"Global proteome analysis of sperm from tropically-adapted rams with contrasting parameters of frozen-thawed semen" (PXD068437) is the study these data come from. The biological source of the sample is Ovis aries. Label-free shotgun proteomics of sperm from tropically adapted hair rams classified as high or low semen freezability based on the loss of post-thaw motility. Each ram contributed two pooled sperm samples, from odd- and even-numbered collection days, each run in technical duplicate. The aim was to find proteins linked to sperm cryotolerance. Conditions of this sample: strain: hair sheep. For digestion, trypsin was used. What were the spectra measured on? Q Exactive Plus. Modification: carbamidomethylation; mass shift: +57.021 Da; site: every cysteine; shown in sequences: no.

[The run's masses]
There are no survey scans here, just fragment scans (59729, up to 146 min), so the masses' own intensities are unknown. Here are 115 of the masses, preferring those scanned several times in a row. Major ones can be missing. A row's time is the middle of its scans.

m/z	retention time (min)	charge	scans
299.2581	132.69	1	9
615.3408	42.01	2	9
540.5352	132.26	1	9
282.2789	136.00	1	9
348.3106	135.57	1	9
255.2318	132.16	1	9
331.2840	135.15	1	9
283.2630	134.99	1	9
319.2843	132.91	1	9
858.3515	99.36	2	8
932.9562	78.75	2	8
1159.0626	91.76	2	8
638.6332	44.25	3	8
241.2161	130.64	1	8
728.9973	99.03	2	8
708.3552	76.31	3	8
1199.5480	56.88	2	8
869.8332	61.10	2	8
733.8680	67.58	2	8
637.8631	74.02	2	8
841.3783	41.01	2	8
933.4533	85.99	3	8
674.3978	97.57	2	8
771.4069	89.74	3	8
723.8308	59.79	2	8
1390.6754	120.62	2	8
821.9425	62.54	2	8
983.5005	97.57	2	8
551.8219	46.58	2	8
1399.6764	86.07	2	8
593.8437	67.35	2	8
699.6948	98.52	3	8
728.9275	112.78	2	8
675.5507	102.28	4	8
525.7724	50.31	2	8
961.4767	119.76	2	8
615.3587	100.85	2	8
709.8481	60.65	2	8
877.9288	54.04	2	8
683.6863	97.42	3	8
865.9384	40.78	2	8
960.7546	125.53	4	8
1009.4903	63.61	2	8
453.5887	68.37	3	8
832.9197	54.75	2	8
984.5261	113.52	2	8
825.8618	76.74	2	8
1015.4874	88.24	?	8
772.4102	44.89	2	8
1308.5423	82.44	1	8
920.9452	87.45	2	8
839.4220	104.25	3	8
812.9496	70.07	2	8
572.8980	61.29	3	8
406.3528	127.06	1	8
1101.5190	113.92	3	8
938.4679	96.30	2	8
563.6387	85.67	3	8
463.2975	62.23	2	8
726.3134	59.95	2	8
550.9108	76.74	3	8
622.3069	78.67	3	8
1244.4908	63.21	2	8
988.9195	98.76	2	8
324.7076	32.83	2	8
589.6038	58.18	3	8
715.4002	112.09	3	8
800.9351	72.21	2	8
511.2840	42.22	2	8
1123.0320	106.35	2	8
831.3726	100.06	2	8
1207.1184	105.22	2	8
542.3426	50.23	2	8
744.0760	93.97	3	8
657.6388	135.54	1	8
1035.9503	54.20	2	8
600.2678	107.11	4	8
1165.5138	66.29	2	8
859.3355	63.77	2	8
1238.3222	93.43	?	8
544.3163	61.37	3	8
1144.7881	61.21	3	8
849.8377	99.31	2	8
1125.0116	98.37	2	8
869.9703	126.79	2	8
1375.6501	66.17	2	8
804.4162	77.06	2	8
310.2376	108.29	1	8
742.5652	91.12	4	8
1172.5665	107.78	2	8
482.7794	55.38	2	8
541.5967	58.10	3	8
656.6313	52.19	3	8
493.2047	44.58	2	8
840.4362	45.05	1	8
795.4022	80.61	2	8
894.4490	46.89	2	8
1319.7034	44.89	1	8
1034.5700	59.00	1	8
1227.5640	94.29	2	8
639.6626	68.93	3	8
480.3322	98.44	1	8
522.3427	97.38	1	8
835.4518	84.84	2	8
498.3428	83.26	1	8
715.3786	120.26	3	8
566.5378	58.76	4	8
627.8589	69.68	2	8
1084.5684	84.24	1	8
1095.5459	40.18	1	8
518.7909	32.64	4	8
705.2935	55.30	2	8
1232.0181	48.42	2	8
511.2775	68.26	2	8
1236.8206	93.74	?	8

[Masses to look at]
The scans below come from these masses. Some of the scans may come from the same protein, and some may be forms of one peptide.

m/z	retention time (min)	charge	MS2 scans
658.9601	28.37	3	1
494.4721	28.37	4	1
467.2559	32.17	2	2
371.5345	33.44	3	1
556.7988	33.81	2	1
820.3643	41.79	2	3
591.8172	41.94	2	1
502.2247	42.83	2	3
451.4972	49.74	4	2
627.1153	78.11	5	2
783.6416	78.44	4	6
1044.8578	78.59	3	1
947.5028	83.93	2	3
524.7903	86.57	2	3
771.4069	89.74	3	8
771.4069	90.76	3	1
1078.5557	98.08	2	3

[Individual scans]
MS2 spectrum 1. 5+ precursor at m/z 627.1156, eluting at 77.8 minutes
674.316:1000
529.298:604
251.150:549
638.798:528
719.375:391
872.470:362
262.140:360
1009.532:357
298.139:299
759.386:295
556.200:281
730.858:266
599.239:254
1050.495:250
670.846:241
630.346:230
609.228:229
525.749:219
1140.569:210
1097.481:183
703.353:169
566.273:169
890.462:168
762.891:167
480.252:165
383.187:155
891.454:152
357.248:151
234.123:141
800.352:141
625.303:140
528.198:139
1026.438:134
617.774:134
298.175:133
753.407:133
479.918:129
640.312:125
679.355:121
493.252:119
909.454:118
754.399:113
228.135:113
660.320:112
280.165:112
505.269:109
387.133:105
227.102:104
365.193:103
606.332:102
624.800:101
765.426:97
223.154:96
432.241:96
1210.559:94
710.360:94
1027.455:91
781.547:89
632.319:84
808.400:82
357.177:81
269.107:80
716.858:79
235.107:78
Peak annotations: {"223.154": "a2", "227.102": "internal-PE", "235.107": "internal-FS", "251.150": "b2", "262.140": "y2", "269.107": "internal-MH", "280.165": "internal-PSL-H2O", "298.139": "internal-PEA", "298.175": "internal-PSL", "365.193": "b3", "383.187": "b9^3", "387.133": "internal-CPE", "432.241": "y4", "479.918": "y13^3", "480.252": "y13^3 M+1", "493.252": "b4", "505.269": "y9^2", "525.749": "b8^2", "529.298": "y5", "566.273": "internal-PSLMH", "606.332": "b5", "630.346": "y6", "638.798": "b10^2", "670.846": "y12^2", "674.316": "b11^2", "679.355": "internal-PSLMHL", "719.375": "y13^2", "730.858": "b12^2", "753.407": "b6", "759.386": "y7", "762.891": "y14^2", "872.470": "y8", "890.462": "b7", "1009.532": "y9", "1050.495": "b8", "1140.569": "y10"}
Plausible peptides:
- LHNQLFHCPEALFSPSLMHLETPGIDK, high, 99%

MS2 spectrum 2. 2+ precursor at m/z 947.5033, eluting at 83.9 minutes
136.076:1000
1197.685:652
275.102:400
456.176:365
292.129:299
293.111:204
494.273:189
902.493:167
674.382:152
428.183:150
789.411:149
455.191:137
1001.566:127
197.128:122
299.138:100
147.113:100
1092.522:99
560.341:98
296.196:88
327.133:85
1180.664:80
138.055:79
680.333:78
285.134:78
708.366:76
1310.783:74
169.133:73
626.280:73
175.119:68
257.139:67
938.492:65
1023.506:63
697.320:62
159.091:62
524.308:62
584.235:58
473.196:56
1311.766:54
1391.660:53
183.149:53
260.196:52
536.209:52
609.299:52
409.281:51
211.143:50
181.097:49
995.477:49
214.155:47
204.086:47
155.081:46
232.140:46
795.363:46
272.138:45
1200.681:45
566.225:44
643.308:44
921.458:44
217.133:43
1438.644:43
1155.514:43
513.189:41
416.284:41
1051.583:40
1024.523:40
Peak annotations: {"136.076": "Imm-Y", "147.113": "y1", "169.133": "internal-PV-CO", "183.149": "internal-LP-CO", "197.128": "internal-PV", "211.143": "internal-LP", "260.196": "y2", "275.102": "b2-H2O", "292.129": "internal-YQ", "293.111": "b2", "296.196": "internal-PVV", "299.138": "internal-YY-CO", "327.133": "internal-YY", "409.281": "internal-LPVV", "416.284": "y4", "428.183": "a3", "455.191": "internal-YYQ", "456.176": "b3", "524.308": "internal-PVVID", "560.341": "y6", "566.225": "b4-H2O", "584.235": "b4", "674.382": "y7", "697.320": "b5", "789.411": "y8", "902.493": "y9", "938.492": "precursor-H2O^2", "1001.566": "y10", "1180.664": "y12-NH3", "1197.685": "y12"}
Plausible peptides:
- (+42.01)-SYYQLPVVIDNGSGVIK, high, 99%

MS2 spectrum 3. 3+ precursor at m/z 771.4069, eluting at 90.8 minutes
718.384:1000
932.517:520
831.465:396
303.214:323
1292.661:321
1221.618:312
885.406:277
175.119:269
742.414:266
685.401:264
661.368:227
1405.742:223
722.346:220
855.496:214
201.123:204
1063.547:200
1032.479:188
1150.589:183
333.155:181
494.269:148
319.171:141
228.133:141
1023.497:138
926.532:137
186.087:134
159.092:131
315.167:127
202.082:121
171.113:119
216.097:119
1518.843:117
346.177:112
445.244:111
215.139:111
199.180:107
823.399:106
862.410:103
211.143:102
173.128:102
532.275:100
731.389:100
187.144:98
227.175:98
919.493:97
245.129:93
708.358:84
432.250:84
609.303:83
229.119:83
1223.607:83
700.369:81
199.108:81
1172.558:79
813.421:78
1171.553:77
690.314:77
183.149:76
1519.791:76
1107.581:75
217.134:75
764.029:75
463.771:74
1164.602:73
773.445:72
Peak annotations: {"175.119": "y1", "186.087": "b2", "202.082": "internal-GGS", "303.214": "y2", "315.167": "internal-SNI", "333.155": "b3", "685.401": "y6", "919.493": "y8", "1107.581": "y10", "1164.602": "y11", "1221.618": "y12", "1292.661": "b13", "1405.742": "y14", "1518.843": "y15"}
Plausible peptides:
- NAFFSNIILAGGSTSFPGLDKR, high, 99%

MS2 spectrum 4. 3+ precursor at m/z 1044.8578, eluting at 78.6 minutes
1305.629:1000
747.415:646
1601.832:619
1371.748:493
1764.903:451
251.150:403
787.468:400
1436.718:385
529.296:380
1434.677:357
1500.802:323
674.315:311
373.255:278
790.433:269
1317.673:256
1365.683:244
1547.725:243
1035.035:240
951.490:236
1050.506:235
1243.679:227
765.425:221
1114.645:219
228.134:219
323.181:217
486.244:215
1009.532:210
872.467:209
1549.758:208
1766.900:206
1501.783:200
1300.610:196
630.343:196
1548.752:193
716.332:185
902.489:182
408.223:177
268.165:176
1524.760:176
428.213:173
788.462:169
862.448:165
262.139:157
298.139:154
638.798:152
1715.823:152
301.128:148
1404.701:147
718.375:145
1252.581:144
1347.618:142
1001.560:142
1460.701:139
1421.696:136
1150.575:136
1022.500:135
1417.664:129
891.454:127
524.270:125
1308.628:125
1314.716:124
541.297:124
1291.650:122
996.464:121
Peak annotations: {"251.150": "b2", "262.139": "y2", "529.296": "y5", "630.343": "y6", "638.798": "b10^2", "674.315": "b11^2", "872.467": "y8", "1009.532": "y9", "1022.500": "a8", "1050.506": "b8", "1347.618": "b11", "1460.701": "b12", "1524.760": "y14", "1766.900": "y16-H2O"}
Plausible peptides:
- LHNQLFHCPEALFSPSLMHLETPGIDK as its M+1 isotope, fairly high, 90%

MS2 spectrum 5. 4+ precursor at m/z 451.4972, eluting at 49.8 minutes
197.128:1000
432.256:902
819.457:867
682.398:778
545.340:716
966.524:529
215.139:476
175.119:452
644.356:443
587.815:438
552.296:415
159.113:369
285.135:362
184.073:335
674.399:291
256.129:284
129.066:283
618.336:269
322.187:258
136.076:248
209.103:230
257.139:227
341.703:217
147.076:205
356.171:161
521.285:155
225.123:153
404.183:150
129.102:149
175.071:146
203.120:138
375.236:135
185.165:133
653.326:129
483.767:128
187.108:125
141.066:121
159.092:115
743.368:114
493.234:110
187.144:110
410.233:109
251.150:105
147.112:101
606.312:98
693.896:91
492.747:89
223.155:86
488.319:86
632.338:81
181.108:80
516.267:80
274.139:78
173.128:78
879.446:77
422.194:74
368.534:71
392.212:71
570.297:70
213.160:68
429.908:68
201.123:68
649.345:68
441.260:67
Peak annotations: {"147.076": "internal-SS-CO", "159.113": "internal-SV-CO", "173.128": "internal-LS-CO", "175.071": "internal-SS", "175.119": "y1", "181.108": "internal-AH-CO", "185.165": "internal-VL-CO", "187.108": "internal-SV", "201.123": "internal-LS", "209.103": "internal-AH", "213.160": "internal-VL", "215.139": "a2", "223.155": "internal-HI-CO", "225.123": "b2-H2O", "251.150": "internal-HI", "256.129": "internal-SSV-H2O", "257.139": "internal-HF-CO", "274.139": "internal-SSV", "285.135": "internal-HF", "322.187": "internal-LAH", "341.703": "y6^2", "356.171": "internal-AHF", "368.534": "y9^3", "375.236": "y3", "392.212": "y10^3", "410.233": "y7^2", "422.194": "internal-HFH", "429.908": "y11^3", "432.256": "y4", "483.767": "y8^2", "516.267": "b5", "545.340": "y5", "552.296": "y9^2", "587.815": "y10^2", "644.356": "y11^2", "682.398": "y6", "693.896": "y12^2", "819.457": "y7", "966.524": "y8"}
Plausible peptides:
- ELSSVLAHFHHIGSIR, high, 99%

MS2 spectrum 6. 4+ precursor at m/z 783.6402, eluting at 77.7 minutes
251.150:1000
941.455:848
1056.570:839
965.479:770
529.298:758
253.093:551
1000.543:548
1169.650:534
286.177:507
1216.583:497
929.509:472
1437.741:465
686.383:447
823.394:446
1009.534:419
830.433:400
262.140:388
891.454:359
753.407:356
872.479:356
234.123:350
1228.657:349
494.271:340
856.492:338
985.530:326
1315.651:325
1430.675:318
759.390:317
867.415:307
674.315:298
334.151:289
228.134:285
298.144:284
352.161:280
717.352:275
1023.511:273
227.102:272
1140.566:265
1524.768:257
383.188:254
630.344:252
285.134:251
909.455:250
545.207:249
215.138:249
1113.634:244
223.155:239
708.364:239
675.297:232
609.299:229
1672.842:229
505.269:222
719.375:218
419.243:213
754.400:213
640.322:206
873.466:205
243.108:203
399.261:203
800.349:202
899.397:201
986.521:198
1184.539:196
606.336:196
Same neutral mass as scan 1, at another charge and at about the same time. The peaks in common include that scan's y5, y6, y7, y8, y9, y9^2, y10 and y13^2.
Peak annotations: {"223.155": "a2", "251.150": "b2", "262.140": "y2", "383.188": "b9^3", "505.269": "y9^2", "529.298": "y5", "606.336": "b5", "630.344": "y6", "674.315": "b11^2", "719.375": "y13^2", "753.407": "b6", "759.390": "y7", "872.479": "y8", "1009.534": "y9", "1140.566": "y10", "1437.741": "y13", "1524.768": "y14"}
Plausible peptides:
- LHNQLFHCPEALFSPSLMHLETPGIDK, high, 99%

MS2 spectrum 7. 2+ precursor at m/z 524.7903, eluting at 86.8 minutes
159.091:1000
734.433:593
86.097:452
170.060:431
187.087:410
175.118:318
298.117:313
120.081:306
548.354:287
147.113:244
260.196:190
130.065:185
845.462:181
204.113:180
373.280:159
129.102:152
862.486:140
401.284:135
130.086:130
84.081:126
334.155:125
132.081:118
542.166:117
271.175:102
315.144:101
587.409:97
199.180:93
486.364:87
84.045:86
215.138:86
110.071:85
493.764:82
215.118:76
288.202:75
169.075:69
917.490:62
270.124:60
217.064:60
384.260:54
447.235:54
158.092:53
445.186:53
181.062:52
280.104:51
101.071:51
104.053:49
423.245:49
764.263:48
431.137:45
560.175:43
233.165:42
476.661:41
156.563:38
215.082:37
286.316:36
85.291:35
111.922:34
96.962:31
Peak annotations: {"84.045": "Imm-Q-NH3", "86.097": "Imm-L/I", "101.071": "Imm-Q", "120.081": "Imm-F", "158.092": "y1-NH3", "159.091": "Imm-W", "175.118": "y1", "271.175": "y2-NH3", "288.202": "y2", "298.117": "b2-NH3", "315.144": "b2", "334.155": "internal-WF", "384.260": "y3-NH3", "401.284": "y3", "447.235": "internal-WFL", "548.354": "y4", "734.433": "y5", "845.462": "y6-NH3", "862.486": "y6"}
Plausible peptides:
- WQWFLLR, high, 99%

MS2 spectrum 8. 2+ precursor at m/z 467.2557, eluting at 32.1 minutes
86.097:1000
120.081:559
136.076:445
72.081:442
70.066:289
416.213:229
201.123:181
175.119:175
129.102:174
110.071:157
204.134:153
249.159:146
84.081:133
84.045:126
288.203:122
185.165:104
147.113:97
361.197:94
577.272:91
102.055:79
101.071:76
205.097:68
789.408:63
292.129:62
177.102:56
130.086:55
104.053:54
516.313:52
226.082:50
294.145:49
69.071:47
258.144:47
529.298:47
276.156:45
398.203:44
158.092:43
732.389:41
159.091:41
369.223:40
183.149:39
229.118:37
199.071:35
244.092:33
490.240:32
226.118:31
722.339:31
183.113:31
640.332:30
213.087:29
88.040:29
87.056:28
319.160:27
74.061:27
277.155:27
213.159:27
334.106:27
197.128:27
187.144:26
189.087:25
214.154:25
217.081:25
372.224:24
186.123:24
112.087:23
Peak annotations: {"70.066": "Imm-P", "84.045": "Imm-Q-NH3", "84.081": "Imm-K-NH3", "86.097": "Imm-L/I", "88.040": "Imm-D", "101.071": "Imm-Q", "129.102": "y1-H2O", "130.086": "y1-NH3", "136.076": "Imm-Y", "147.113": "y1", "186.123": "y2-H2O", "204.134": "y2", "249.159": "a2", "277.155": "b2", "319.160": "y3", "398.203": "y4-H2O", "416.213": "y4", "529.298": "y5", "640.332": "y6-NH3"}
Plausible peptides:
- IYQLPDGK, high, 99%

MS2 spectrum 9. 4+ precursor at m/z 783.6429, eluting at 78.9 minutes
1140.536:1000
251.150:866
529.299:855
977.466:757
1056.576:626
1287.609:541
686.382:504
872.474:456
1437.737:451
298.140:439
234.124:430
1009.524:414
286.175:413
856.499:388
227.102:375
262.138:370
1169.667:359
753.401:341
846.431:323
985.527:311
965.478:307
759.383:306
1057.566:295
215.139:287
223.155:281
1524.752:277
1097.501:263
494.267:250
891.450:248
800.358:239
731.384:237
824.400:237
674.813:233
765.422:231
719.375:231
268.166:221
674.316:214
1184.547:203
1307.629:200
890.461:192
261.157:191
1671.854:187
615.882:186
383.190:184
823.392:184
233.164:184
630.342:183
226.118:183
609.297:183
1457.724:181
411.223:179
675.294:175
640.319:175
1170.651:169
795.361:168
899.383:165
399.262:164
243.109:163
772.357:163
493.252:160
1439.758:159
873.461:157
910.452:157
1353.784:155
Same neutral mass as scan 1, in a different charge state. Recurring here: that scan's b11^2, y2, y5, y6, y7, y8, y9 and y13^2.
Peak annotations: {"223.155": "a2", "251.150": "b2", "262.138": "y2", "268.166": "internal-PGI", "298.140": "internal-PEA", "383.190": "b9^3", "411.223": "internal-PEAL", "493.252": "b4", "529.299": "y5", "630.342": "y6", "674.316": "b11^2", "674.813": "b11^2 M+1", "719.375": "y13^2", "753.401": "b6", "759.383": "y7", "872.474": "y8", "890.461": "b7", "1009.524": "y9", "1437.737": "y13", "1524.752": "y14", "1671.854": "y15"}
Plausible peptides:
- LHNQLFHCPEALFSPSLMHLETPGIDK, high, 99%

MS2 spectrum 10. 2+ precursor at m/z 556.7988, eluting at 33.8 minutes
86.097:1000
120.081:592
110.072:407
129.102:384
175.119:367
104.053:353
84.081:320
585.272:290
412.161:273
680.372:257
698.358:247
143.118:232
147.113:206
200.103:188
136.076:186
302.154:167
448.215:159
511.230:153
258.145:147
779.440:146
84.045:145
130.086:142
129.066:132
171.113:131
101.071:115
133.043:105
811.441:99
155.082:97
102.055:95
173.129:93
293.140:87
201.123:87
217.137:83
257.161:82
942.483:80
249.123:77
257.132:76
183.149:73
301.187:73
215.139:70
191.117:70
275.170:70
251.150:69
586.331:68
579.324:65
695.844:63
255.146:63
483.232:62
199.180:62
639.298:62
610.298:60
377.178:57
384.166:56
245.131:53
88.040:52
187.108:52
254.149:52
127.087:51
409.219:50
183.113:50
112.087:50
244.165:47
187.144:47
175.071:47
Peak annotations: {"86.097": "Imm-L/I", "88.040": "Imm-D", "104.053": "Imm-M", "110.072": "Imm-H", "112.087": "Imm-R-NH3", "143.118": "a2", "171.113": "b2", "175.119": "y1", "293.140": "y5^2", "302.154": "b3", "377.178": "y3", "448.215": "y4", "585.272": "y5", "698.358": "y6", "811.441": "y7", "942.483": "y8"}
Plausible peptides:
- GIMLLHASDR, high, 99%
Another precursor seems to contribute: GAAMVTAVAYR/2 at m/z 555.29, with b2 129.066, b3 200.103, y3 409.219, y5 579.324, y6 680.372, y7 779.440

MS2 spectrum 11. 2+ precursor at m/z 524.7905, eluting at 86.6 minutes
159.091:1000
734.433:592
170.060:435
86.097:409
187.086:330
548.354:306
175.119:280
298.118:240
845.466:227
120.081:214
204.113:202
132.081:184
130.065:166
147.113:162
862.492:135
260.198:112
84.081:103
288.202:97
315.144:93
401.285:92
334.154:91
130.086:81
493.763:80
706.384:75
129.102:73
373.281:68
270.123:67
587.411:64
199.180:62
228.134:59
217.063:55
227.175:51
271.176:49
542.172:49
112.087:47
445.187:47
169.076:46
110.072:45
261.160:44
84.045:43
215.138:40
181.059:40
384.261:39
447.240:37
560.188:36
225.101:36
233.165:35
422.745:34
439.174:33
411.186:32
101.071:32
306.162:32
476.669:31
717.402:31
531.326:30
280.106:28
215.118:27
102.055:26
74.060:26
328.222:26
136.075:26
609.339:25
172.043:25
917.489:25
Same precursor as scan 7 and at about the same time. The peaks in common include that scan's b2, y1, y2, y3, y4, y5 and y6.
Peak annotations: {"84.045": "Imm-Q-NH3", "86.097": "Imm-L/I", "101.071": "Imm-Q", "112.087": "Imm-R-NH3", "120.081": "Imm-F", "159.091": "Imm-W", "175.119": "y1", "199.180": "internal-LL-CO", "227.175": "internal-LL", "233.165": "internal-FL-CO", "261.160": "internal-FL", "271.176": "y2-NH3", "288.202": "y2", "298.118": "b2-NH3", "306.162": "internal-WF-CO", "315.144": "b2", "334.154": "internal-WF", "384.261": "y3-NH3", "401.285": "y3", "447.240": "internal-WFL", "531.326": "y4-NH3", "548.354": "y4", "717.402": "y5-NH3", "734.433": "y5", "845.466": "y6-NH3", "862.492": "y6"}
Plausible peptides:
- WQWFLLR, high, 99%

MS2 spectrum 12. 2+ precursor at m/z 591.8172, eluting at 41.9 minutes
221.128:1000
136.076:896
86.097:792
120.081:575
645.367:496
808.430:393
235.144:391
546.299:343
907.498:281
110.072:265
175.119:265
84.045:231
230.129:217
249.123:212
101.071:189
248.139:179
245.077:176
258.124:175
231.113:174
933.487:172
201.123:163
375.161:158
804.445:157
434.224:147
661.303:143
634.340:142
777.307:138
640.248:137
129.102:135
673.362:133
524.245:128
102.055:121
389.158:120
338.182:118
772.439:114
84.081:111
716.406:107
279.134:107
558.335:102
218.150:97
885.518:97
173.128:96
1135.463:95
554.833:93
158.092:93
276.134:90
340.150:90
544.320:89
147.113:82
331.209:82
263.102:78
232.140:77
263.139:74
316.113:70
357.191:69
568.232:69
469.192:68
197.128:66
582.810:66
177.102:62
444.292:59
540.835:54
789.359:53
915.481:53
Peak annotations: {"84.045": "Imm-Q-NH3", "86.097": "Imm-L/I", "101.071": "a1", "120.081": "Imm-F", "136.076": "Imm-Y", "158.092": "y1-NH3", "175.119": "y1", "232.140": "y2", "235.144": "internal-VY-CO", "248.139": "a2", "258.124": "b2-H2O", "263.139": "internal-VY", "276.134": "b2", "331.209": "y3", "357.191": "b3-H2O", "444.292": "y4", "558.335": "y5", "582.810": "precursor-H2O^2", "645.367": "y6", "808.430": "y7", "907.498": "y8", "933.487": "b8-H2O"}
Plausible peptides:
- QFVYSNIVGR, high, 99%

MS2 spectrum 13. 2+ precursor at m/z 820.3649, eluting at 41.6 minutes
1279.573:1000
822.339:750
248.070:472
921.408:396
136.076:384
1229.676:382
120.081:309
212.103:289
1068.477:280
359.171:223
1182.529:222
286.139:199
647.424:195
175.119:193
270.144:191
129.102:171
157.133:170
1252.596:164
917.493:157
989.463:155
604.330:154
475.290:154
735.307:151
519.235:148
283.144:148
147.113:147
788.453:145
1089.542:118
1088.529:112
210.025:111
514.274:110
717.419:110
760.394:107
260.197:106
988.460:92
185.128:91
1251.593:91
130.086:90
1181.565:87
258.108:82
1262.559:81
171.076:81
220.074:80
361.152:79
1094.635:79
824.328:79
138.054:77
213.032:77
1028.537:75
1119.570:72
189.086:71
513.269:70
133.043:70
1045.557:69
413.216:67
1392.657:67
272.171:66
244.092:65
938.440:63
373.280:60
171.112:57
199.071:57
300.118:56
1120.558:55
Peak annotations: {"120.081": "Imm-F", "133.043": "Imm-C(cam)", "175.119": "y1", "212.103": "internal-PN", "220.074": "a2", "248.070": "b2", "272.171": "y2", "359.171": "internal-PNF", "361.152": "b3", "519.235": "y4", "735.307": "y6", "822.339": "y7", "921.408": "y8", "1068.477": "y9", "1182.529": "y10", "1279.573": "y11", "1392.657": "y12"}
Plausible peptides:
- SCLPNFVSSESCPR, high, 99%

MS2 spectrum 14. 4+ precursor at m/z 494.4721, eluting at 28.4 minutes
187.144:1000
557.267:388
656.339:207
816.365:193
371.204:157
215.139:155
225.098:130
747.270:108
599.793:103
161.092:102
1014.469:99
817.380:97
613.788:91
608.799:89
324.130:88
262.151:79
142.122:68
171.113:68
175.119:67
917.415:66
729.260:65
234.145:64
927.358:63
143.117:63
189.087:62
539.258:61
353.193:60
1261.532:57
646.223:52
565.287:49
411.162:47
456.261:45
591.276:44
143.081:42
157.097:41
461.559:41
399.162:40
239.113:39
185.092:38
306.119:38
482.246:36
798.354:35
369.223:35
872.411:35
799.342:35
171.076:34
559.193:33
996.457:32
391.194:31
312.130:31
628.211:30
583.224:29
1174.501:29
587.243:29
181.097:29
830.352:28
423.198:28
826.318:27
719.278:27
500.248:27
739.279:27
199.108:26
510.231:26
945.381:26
Peak annotations: {"157.097": "internal-VG", "161.092": "internal-TS-CO", "171.076": "internal-TS-H2O", "171.113": "internal-PT-CO", "181.097": "internal-PT-H2O", "187.144": "a2", "189.087": "internal-TS", "199.108": "internal-PT", "215.139": "b2", "225.098": "internal-SH", "234.145": "y2", "306.119": "internal-GEH-H2O", "312.130": "internal-SSH", "324.130": "internal-GEH", "353.193": "y3-H2O", "371.204": "y3", "399.162": "internal-SSSH", "411.162": "internal-GEHS", "423.198": "internal-VGEH", "500.248": "y4", "539.258": "y5-H2O", "557.267": "y5", "656.339": "y6", "798.354": "y7-H2O", "799.342": "y7-NH3", "816.365": "y7", "830.352": "y15^2", "917.415": "y8", "996.457": "y9-H2O", "1014.469": "y9", "1174.501": "y10", "1261.532": "y11"}
Plausible peptides:
- TLTSSSHSCPTCVGEHSK, high, 99%

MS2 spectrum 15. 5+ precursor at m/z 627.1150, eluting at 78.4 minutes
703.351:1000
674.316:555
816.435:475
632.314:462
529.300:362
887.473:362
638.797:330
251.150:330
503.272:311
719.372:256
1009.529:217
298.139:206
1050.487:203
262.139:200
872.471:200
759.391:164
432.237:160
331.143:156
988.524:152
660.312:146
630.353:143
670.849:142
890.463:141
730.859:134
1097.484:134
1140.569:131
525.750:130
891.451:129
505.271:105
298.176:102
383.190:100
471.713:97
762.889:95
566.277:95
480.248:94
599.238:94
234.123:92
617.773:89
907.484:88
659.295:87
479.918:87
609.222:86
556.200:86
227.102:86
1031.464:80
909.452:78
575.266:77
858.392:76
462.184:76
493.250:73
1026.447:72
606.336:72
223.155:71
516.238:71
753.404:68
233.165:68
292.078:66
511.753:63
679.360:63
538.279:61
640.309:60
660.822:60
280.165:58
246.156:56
Same precursor as scan 1. The peaks in common include scan 1's y8, y9, y9^2, y10, y12^2, y13^2, y13^3 and y14^2.
Peak annotations: {"223.155": "a2", "227.102": "internal-PE", "251.150": "b2", "262.139": "y2", "280.165": "internal-PSL-H2O", "298.139": "internal-PEA", "298.176": "internal-PSL", "383.190": "b9^3", "479.918": "y13^3", "480.248": "y13^3 M+1", "493.250": "b4", "505.271": "y9^2", "525.750": "b8^2", "529.300": "y5", "566.277": "internal-PSLMH", "606.336": "b5", "638.797": "b10^2", "670.849": "y12^2", "674.316": "b11^2", "679.360": "internal-PSLMHL", "719.372": "y13^2", "730.859": "b12^2", "753.404": "b6", "759.391": "y7", "762.889": "y14^2", "872.471": "y8", "890.463": "b7", "1009.529": "y9", "1050.487": "b8", "1140.569": "y10"}
Plausible peptides:
- LHNQLFHCPEALFSPSLMHLETPGIDK, high, 99%

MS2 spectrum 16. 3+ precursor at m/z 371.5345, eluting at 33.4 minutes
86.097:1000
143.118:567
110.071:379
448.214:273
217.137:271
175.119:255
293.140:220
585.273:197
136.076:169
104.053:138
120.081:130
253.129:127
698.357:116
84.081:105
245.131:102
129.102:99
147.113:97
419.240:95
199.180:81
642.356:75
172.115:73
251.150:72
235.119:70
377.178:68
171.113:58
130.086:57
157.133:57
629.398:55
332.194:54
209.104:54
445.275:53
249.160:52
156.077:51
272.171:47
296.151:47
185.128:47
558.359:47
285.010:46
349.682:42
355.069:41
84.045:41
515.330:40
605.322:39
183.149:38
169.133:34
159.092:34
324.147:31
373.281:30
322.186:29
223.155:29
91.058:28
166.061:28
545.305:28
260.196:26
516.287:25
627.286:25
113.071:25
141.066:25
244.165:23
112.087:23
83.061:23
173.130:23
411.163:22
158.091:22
The same neutral mass as scan 10, in a different charge state and at about the same time. The peaks in common include that scan's b2, y1, y3, y4, y5, y5^2 and y6.
Peak annotations: {"86.097": "Imm-L/I", "104.053": "Imm-M", "110.071": "Imm-H", "112.087": "Imm-R-NH3", "143.118": "a2", "158.091": "y1-NH3", "171.113": "b2", "175.119": "y1", "209.104": "internal-HA", "217.137": "internal-IM-CO", "223.155": "internal-LH-CO", "245.131": "internal-IM", "251.150": "internal-LH", "293.140": "y5^2", "322.186": "internal-LHA", "349.682": "y6^2", "377.178": "y3", "411.163": "internal-HASD", "448.214": "y4", "585.273": "y5", "698.357": "y6"}
Plausible peptides:
- GIMLLHASDR, high, 99%

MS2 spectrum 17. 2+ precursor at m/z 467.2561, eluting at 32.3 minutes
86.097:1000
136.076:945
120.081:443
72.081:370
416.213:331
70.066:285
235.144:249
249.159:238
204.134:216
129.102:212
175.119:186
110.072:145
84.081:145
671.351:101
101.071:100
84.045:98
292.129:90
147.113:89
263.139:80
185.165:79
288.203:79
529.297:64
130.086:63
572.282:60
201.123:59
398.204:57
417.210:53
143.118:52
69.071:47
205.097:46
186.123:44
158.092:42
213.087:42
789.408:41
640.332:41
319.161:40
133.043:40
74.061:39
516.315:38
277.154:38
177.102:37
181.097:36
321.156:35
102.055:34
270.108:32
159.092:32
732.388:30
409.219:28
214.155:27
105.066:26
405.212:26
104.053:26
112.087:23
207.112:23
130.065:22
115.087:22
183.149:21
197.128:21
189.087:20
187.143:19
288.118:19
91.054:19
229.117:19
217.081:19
Same precursor as scan 8 and at about the same time. Shared peaks include that scan's b2, y1, y2, y3, y4 and y5.
Peak annotations: {"70.066": "Imm-P", "84.045": "Imm-Q-NH3", "84.081": "Imm-K-NH3", "86.097": "Imm-L/I", "101.071": "Imm-Q", "129.102": "y1-H2O", "130.086": "y1-NH3", "136.076": "Imm-Y", "147.113": "y1", "186.123": "y2-H2O", "204.134": "y2", "213.087": "internal-PD", "249.159": "a2", "270.108": "internal-PDG", "277.154": "b2", "292.129": "internal-YQ", "319.161": "y3", "398.204": "y4-H2O", "405.212": "b3", "416.213": "y4", "529.297": "y5", "640.332": "y6-NH3"}
Plausible peptides:
- IYQLPDGK, high, 99%

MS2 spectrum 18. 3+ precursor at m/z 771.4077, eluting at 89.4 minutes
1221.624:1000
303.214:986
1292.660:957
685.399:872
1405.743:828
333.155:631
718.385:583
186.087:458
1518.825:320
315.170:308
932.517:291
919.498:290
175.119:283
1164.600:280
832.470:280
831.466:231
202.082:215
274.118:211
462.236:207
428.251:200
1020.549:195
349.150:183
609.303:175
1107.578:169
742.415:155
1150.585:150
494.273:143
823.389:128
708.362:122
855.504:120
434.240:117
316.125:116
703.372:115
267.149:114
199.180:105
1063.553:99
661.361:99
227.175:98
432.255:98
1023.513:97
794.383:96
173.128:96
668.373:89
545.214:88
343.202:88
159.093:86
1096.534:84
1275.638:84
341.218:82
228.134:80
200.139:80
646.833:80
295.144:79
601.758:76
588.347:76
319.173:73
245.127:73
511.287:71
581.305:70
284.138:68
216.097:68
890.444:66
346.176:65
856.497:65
The same precursor as scan 3. The peaks in common include scan 3's y2, y6, y8, y10, y11, y12, y14 and y15.
Peak annotations: {"175.119": "y1", "186.087": "b2", "199.180": "internal-II-CO", "200.139": "internal-NI-CO", "202.082": "internal-SN", "227.175": "internal-II", "228.134": "internal-NI", "245.127": "internal-FP", "267.149": "internal-FF-CO", "295.144": "internal-FF", "303.214": "y2", "316.125": "b3-NH3", "333.155": "b3", "341.218": "internal-NII", "343.202": "y6^2", "349.150": "internal-FSN", "428.251": "internal-SNII", "462.236": "internal-FSNI", "511.287": "internal-PGLDK", "588.347": "y5", "646.833": "y13^2", "668.373": "y6-NH3", "685.399": "y6", "703.372": "y14^2", "794.383": "b7", "832.470": "y7", "890.444": "b8-NH3", "919.498": "y8", "1020.549": "b9", "1107.578": "y10", "1164.600": "y11", "1221.624": "y12", "1275.638": "b13-NH3", "1292.660": "b13", "1405.743": "y14", "1518.825": "y15"}
Plausible peptides:
- NAFFSNIILAGGSTSFPGLDKR, high, 99%

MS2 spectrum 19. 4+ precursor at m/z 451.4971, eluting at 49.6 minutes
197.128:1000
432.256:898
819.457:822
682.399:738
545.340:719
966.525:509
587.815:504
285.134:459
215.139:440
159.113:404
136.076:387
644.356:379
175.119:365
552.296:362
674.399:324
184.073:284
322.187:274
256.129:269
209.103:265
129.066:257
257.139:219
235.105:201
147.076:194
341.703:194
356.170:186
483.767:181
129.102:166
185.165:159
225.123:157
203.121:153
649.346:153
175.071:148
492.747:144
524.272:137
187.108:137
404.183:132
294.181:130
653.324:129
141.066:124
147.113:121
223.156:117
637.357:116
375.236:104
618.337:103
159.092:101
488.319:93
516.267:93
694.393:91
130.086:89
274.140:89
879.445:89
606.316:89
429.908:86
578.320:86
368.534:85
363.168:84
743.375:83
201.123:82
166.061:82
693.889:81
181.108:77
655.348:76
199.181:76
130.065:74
Same precursor as scan 5 and at about the same time. The peaks in common include scan 5's y8, y8^2, y9^2, y9^3, y10^2, y11^2, y11^3 and y12^2.
Peak annotations: {"147.076": "internal-SS-CO", "159.113": "internal-SV-CO", "175.071": "internal-SS", "175.119": "y1", "181.108": "internal-AH-CO", "187.108": "internal-SV", "201.123": "internal-LS", "209.103": "internal-AH", "215.139": "a2", "225.123": "b2-H2O", "256.129": "internal-SSV-H2O", "257.139": "internal-HF-CO", "274.140": "internal-SSV", "285.134": "internal-HF", "322.187": "internal-LAH", "341.703": "y6^2", "356.170": "internal-AHF", "368.534": "y9^3", "375.236": "y3", "429.908": "y11^3", "432.256": "y4", "483.767": "y8^2", "516.267": "b5", "545.340": "y5", "552.296": "y9^2", "587.815": "y10^2", "644.356": "y11^2", "682.399": "y6", "693.889": "y12^2", "694.393": "y12^2 M+1", "819.457": "y7", "966.525": "y8"}
Plausible peptides:
- ELSSVLAHFHHIGSIR, high, 99%

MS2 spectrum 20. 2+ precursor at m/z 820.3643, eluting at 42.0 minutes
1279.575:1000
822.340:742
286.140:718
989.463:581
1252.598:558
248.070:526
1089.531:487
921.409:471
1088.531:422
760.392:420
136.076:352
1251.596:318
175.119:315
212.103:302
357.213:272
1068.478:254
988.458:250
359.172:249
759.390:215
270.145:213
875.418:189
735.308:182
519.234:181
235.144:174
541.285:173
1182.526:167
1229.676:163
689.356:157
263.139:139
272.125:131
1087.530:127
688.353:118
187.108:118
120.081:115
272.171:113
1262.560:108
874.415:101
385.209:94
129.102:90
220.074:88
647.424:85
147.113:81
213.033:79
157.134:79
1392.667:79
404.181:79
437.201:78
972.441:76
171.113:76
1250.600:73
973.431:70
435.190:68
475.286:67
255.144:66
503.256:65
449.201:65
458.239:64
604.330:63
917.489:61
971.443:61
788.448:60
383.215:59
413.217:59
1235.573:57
Same precursor as scan 13 and at about the same time. Recurring here: scan 13's y4, y6, y7, y8, y9, y10, y11 and y12.
Peak annotations: {"120.081": "Imm-F", "175.119": "y1", "220.074": "a2", "248.070": "b2", "255.144": "y2-NH3", "272.171": "y2", "359.172": "internal-PNF", "458.239": "internal-PNFV", "519.234": "y4", "735.308": "y6", "822.340": "y7", "921.409": "y8", "1068.478": "y9", "1182.526": "y10", "1279.575": "y11", "1392.667": "y12"}
Plausible peptides:
- SCLPNFVSSESCPR, high, 99%

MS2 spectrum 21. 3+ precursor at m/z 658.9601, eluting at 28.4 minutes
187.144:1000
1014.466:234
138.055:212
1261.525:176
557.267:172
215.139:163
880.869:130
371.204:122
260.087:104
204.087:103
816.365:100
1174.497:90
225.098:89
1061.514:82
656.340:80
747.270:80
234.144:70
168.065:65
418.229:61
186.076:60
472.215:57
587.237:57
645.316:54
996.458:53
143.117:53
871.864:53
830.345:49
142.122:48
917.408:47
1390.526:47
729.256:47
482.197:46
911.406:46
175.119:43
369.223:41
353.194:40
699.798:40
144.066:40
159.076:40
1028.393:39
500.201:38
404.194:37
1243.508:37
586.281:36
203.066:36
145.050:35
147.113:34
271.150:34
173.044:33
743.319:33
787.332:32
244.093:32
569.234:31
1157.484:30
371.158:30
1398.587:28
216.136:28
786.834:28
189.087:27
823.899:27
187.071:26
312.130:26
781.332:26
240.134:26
The same neutral mass as scan 14, in a different charge state and at about the same time. Recurring here: scan 14's y5, y6, y7, y8, y9, y10, y11 and y15^2.
Peak annotations: {"147.113": "y1", "159.076": "internal-GE-CO", "187.071": "internal-GE", "187.144": "a2", "189.087": "internal-TS", "215.139": "b2", "216.136": "y2-H2O", "225.098": "internal-SH", "234.144": "y2", "312.130": "internal-SSH", "353.194": "y3-H2O", "371.204": "y3", "557.267": "y5", "656.340": "y6", "699.798": "y12^2", "743.319": "y13^2", "786.834": "y14^2", "787.332": "y14^2 M+1", "816.365": "y7", "830.345": "y15^2", "871.864": "y16-H2O^2", "880.869": "y16^2", "917.408": "y8", "996.458": "y9-H2O", "1014.466": "y9", "1174.497": "y10", "1243.508": "y11-H2O", "1261.525": "y11", "1398.587": "y12"}
Plausible peptides:
- TLTSSSHSCPTCVGEHSK, high, 99%

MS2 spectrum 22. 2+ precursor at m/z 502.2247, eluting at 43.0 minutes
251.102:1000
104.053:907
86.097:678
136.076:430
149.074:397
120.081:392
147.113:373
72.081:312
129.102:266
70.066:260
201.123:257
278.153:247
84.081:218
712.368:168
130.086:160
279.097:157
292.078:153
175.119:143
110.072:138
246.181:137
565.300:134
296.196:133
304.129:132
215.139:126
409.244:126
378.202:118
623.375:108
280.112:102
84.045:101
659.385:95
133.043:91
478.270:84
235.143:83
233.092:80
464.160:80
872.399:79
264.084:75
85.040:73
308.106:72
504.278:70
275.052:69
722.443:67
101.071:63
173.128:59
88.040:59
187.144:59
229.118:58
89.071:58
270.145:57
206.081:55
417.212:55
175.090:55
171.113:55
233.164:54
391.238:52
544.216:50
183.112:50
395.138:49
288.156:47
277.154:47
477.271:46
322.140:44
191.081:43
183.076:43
Peak annotations: {"84.081": "Imm-K-NH3", "86.097": "Imm-L/I", "104.053": "Imm-M", "120.081": "Imm-F", "129.102": "y1-H2O", "130.086": "y1-NH3", "133.043": "Imm-C(cam)", "147.113": "y1", "264.084": "a2", "270.145": "internal-SSI-H2O", "278.153": "y2", "288.156": "internal-SSI", "292.078": "b2", "304.129": "internal-FSS-H2O", "322.140": "internal-FSS", "391.238": "y3", "395.138": "internal-CFS", "478.270": "y4", "565.300": "y5", "712.368": "y6", "872.399": "y7"}
Plausible peptides:
- MCFSSIMK, high, 99%

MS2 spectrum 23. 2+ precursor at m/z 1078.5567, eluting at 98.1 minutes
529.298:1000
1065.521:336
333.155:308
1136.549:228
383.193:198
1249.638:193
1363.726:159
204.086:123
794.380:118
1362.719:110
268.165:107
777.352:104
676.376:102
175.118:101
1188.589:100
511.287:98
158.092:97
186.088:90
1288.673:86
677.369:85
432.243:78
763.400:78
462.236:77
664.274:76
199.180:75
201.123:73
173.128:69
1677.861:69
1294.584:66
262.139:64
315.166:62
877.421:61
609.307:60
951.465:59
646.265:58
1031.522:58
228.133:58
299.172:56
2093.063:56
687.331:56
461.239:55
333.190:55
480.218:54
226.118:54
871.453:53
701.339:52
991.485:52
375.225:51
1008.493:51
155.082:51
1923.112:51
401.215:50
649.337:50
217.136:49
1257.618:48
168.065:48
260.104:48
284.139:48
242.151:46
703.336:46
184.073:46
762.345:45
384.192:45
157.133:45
Against scan 3, the neutral mass is about 156.10 Da lighter. The peaks in common include that scan's b2 and b3. Shifted by that mass: scan 3's y6 to 529.298 (y5 here), y8 to 763.400 (y7 here), y10 to 951.465 (y9 here), y11 to 1008.493 (y10 here), y12 to 1065.521 (y11 here).
Peak annotations: {"155.082": "internal-PG", "158.092": "a2", "186.088": "b2", "228.133": "internal-NI", "242.151": "internal-LAG", "262.139": "y2", "268.165": "internal-PGL", "299.172": "internal-LAGG", "315.166": "internal-SNI", "333.155": "b3", "375.225": "y3", "383.193": "internal-PGLD", "432.243": "y4", "462.236": "internal-FSNI", "480.218": "b4", "511.287": "y5-H2O", "529.298": "y5", "664.274": "b6-NH3", "676.376": "y6", "763.400": "y7", "777.352": "b7-NH3", "794.380": "b7", "951.465": "y9", "991.485": "y10-NH3", "1008.493": "y10", "1065.521": "y11", "1136.549": "y12", "1188.589": "b12-NH3", "1249.638": "y13", "1362.719": "y14", "1363.726": "y14 M+1"}
Plausible peptides:
- NAFFSNIILAGGSTSFPGLDK, high, 99%

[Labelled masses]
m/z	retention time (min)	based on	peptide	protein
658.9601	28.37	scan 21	TLTSSSHSCPTCVGEHSK	LYPD4
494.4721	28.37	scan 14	TLTSSSHSCPTCVGEHSK	LYPD4
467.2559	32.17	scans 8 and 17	IYQLPDGK	ACTRT3
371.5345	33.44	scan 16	GIMLLHASDR	ACTRT3
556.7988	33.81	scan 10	GIMLLHASDR	ACTRT3
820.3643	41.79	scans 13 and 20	SCLPNFVSSESCPR	LYPD4
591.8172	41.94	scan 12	QFVYSNIVGR	ACTRT3
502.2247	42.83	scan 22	MCFSSIMK	ACTRT3
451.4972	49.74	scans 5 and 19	ELSSVLAHFHHIGSIR	LYPD4
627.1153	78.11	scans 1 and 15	LHNQLFHCPEALFSPSLMHLETPGIDK	ACTRT3
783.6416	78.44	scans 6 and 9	LHNQLFHCPEALFSPSLMHLETPGIDK	ACTRT3
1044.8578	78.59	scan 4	LHNQLFHCPEALFSPSLMHLETPGIDK as its M+1 isotope	ACTRT3
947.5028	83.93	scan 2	(+42.01)-SYYQLPVVIDNGSGVIK	ACTRT3
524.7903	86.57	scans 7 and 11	WQWFLLR	LYPD4
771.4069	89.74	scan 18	NAFFSNIILAGGSTSFPGLDKR	ACTRT3
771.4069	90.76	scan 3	NAFFSNIILAGGSTSFPGLDKR	ACTRT3
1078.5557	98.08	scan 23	NAFFSNIILAGGSTSFPGLDK	ACTRT3

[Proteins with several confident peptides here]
- Scans 1, 2, 3, 4, 6, 8, 9, 10, 12, 15, 16, 17, 18, 22 and 23: 8 peptides of Actin related protein T3 (ACTRT3, A0AC11DUM1). These scans cover residues 23-39, 49-58, 213-222, 253-260, 264-298 and 305-326 of its 389 residues.
- Scans 5, 7, 11, 13, 14, 19, 20 and 21: 4 peptides of LY6/PLAUR domain containing 4 (LYPD4, A0AC11CEL6). These scans cover residues 45-51, 134-165 and 194-209 of its 246 residues.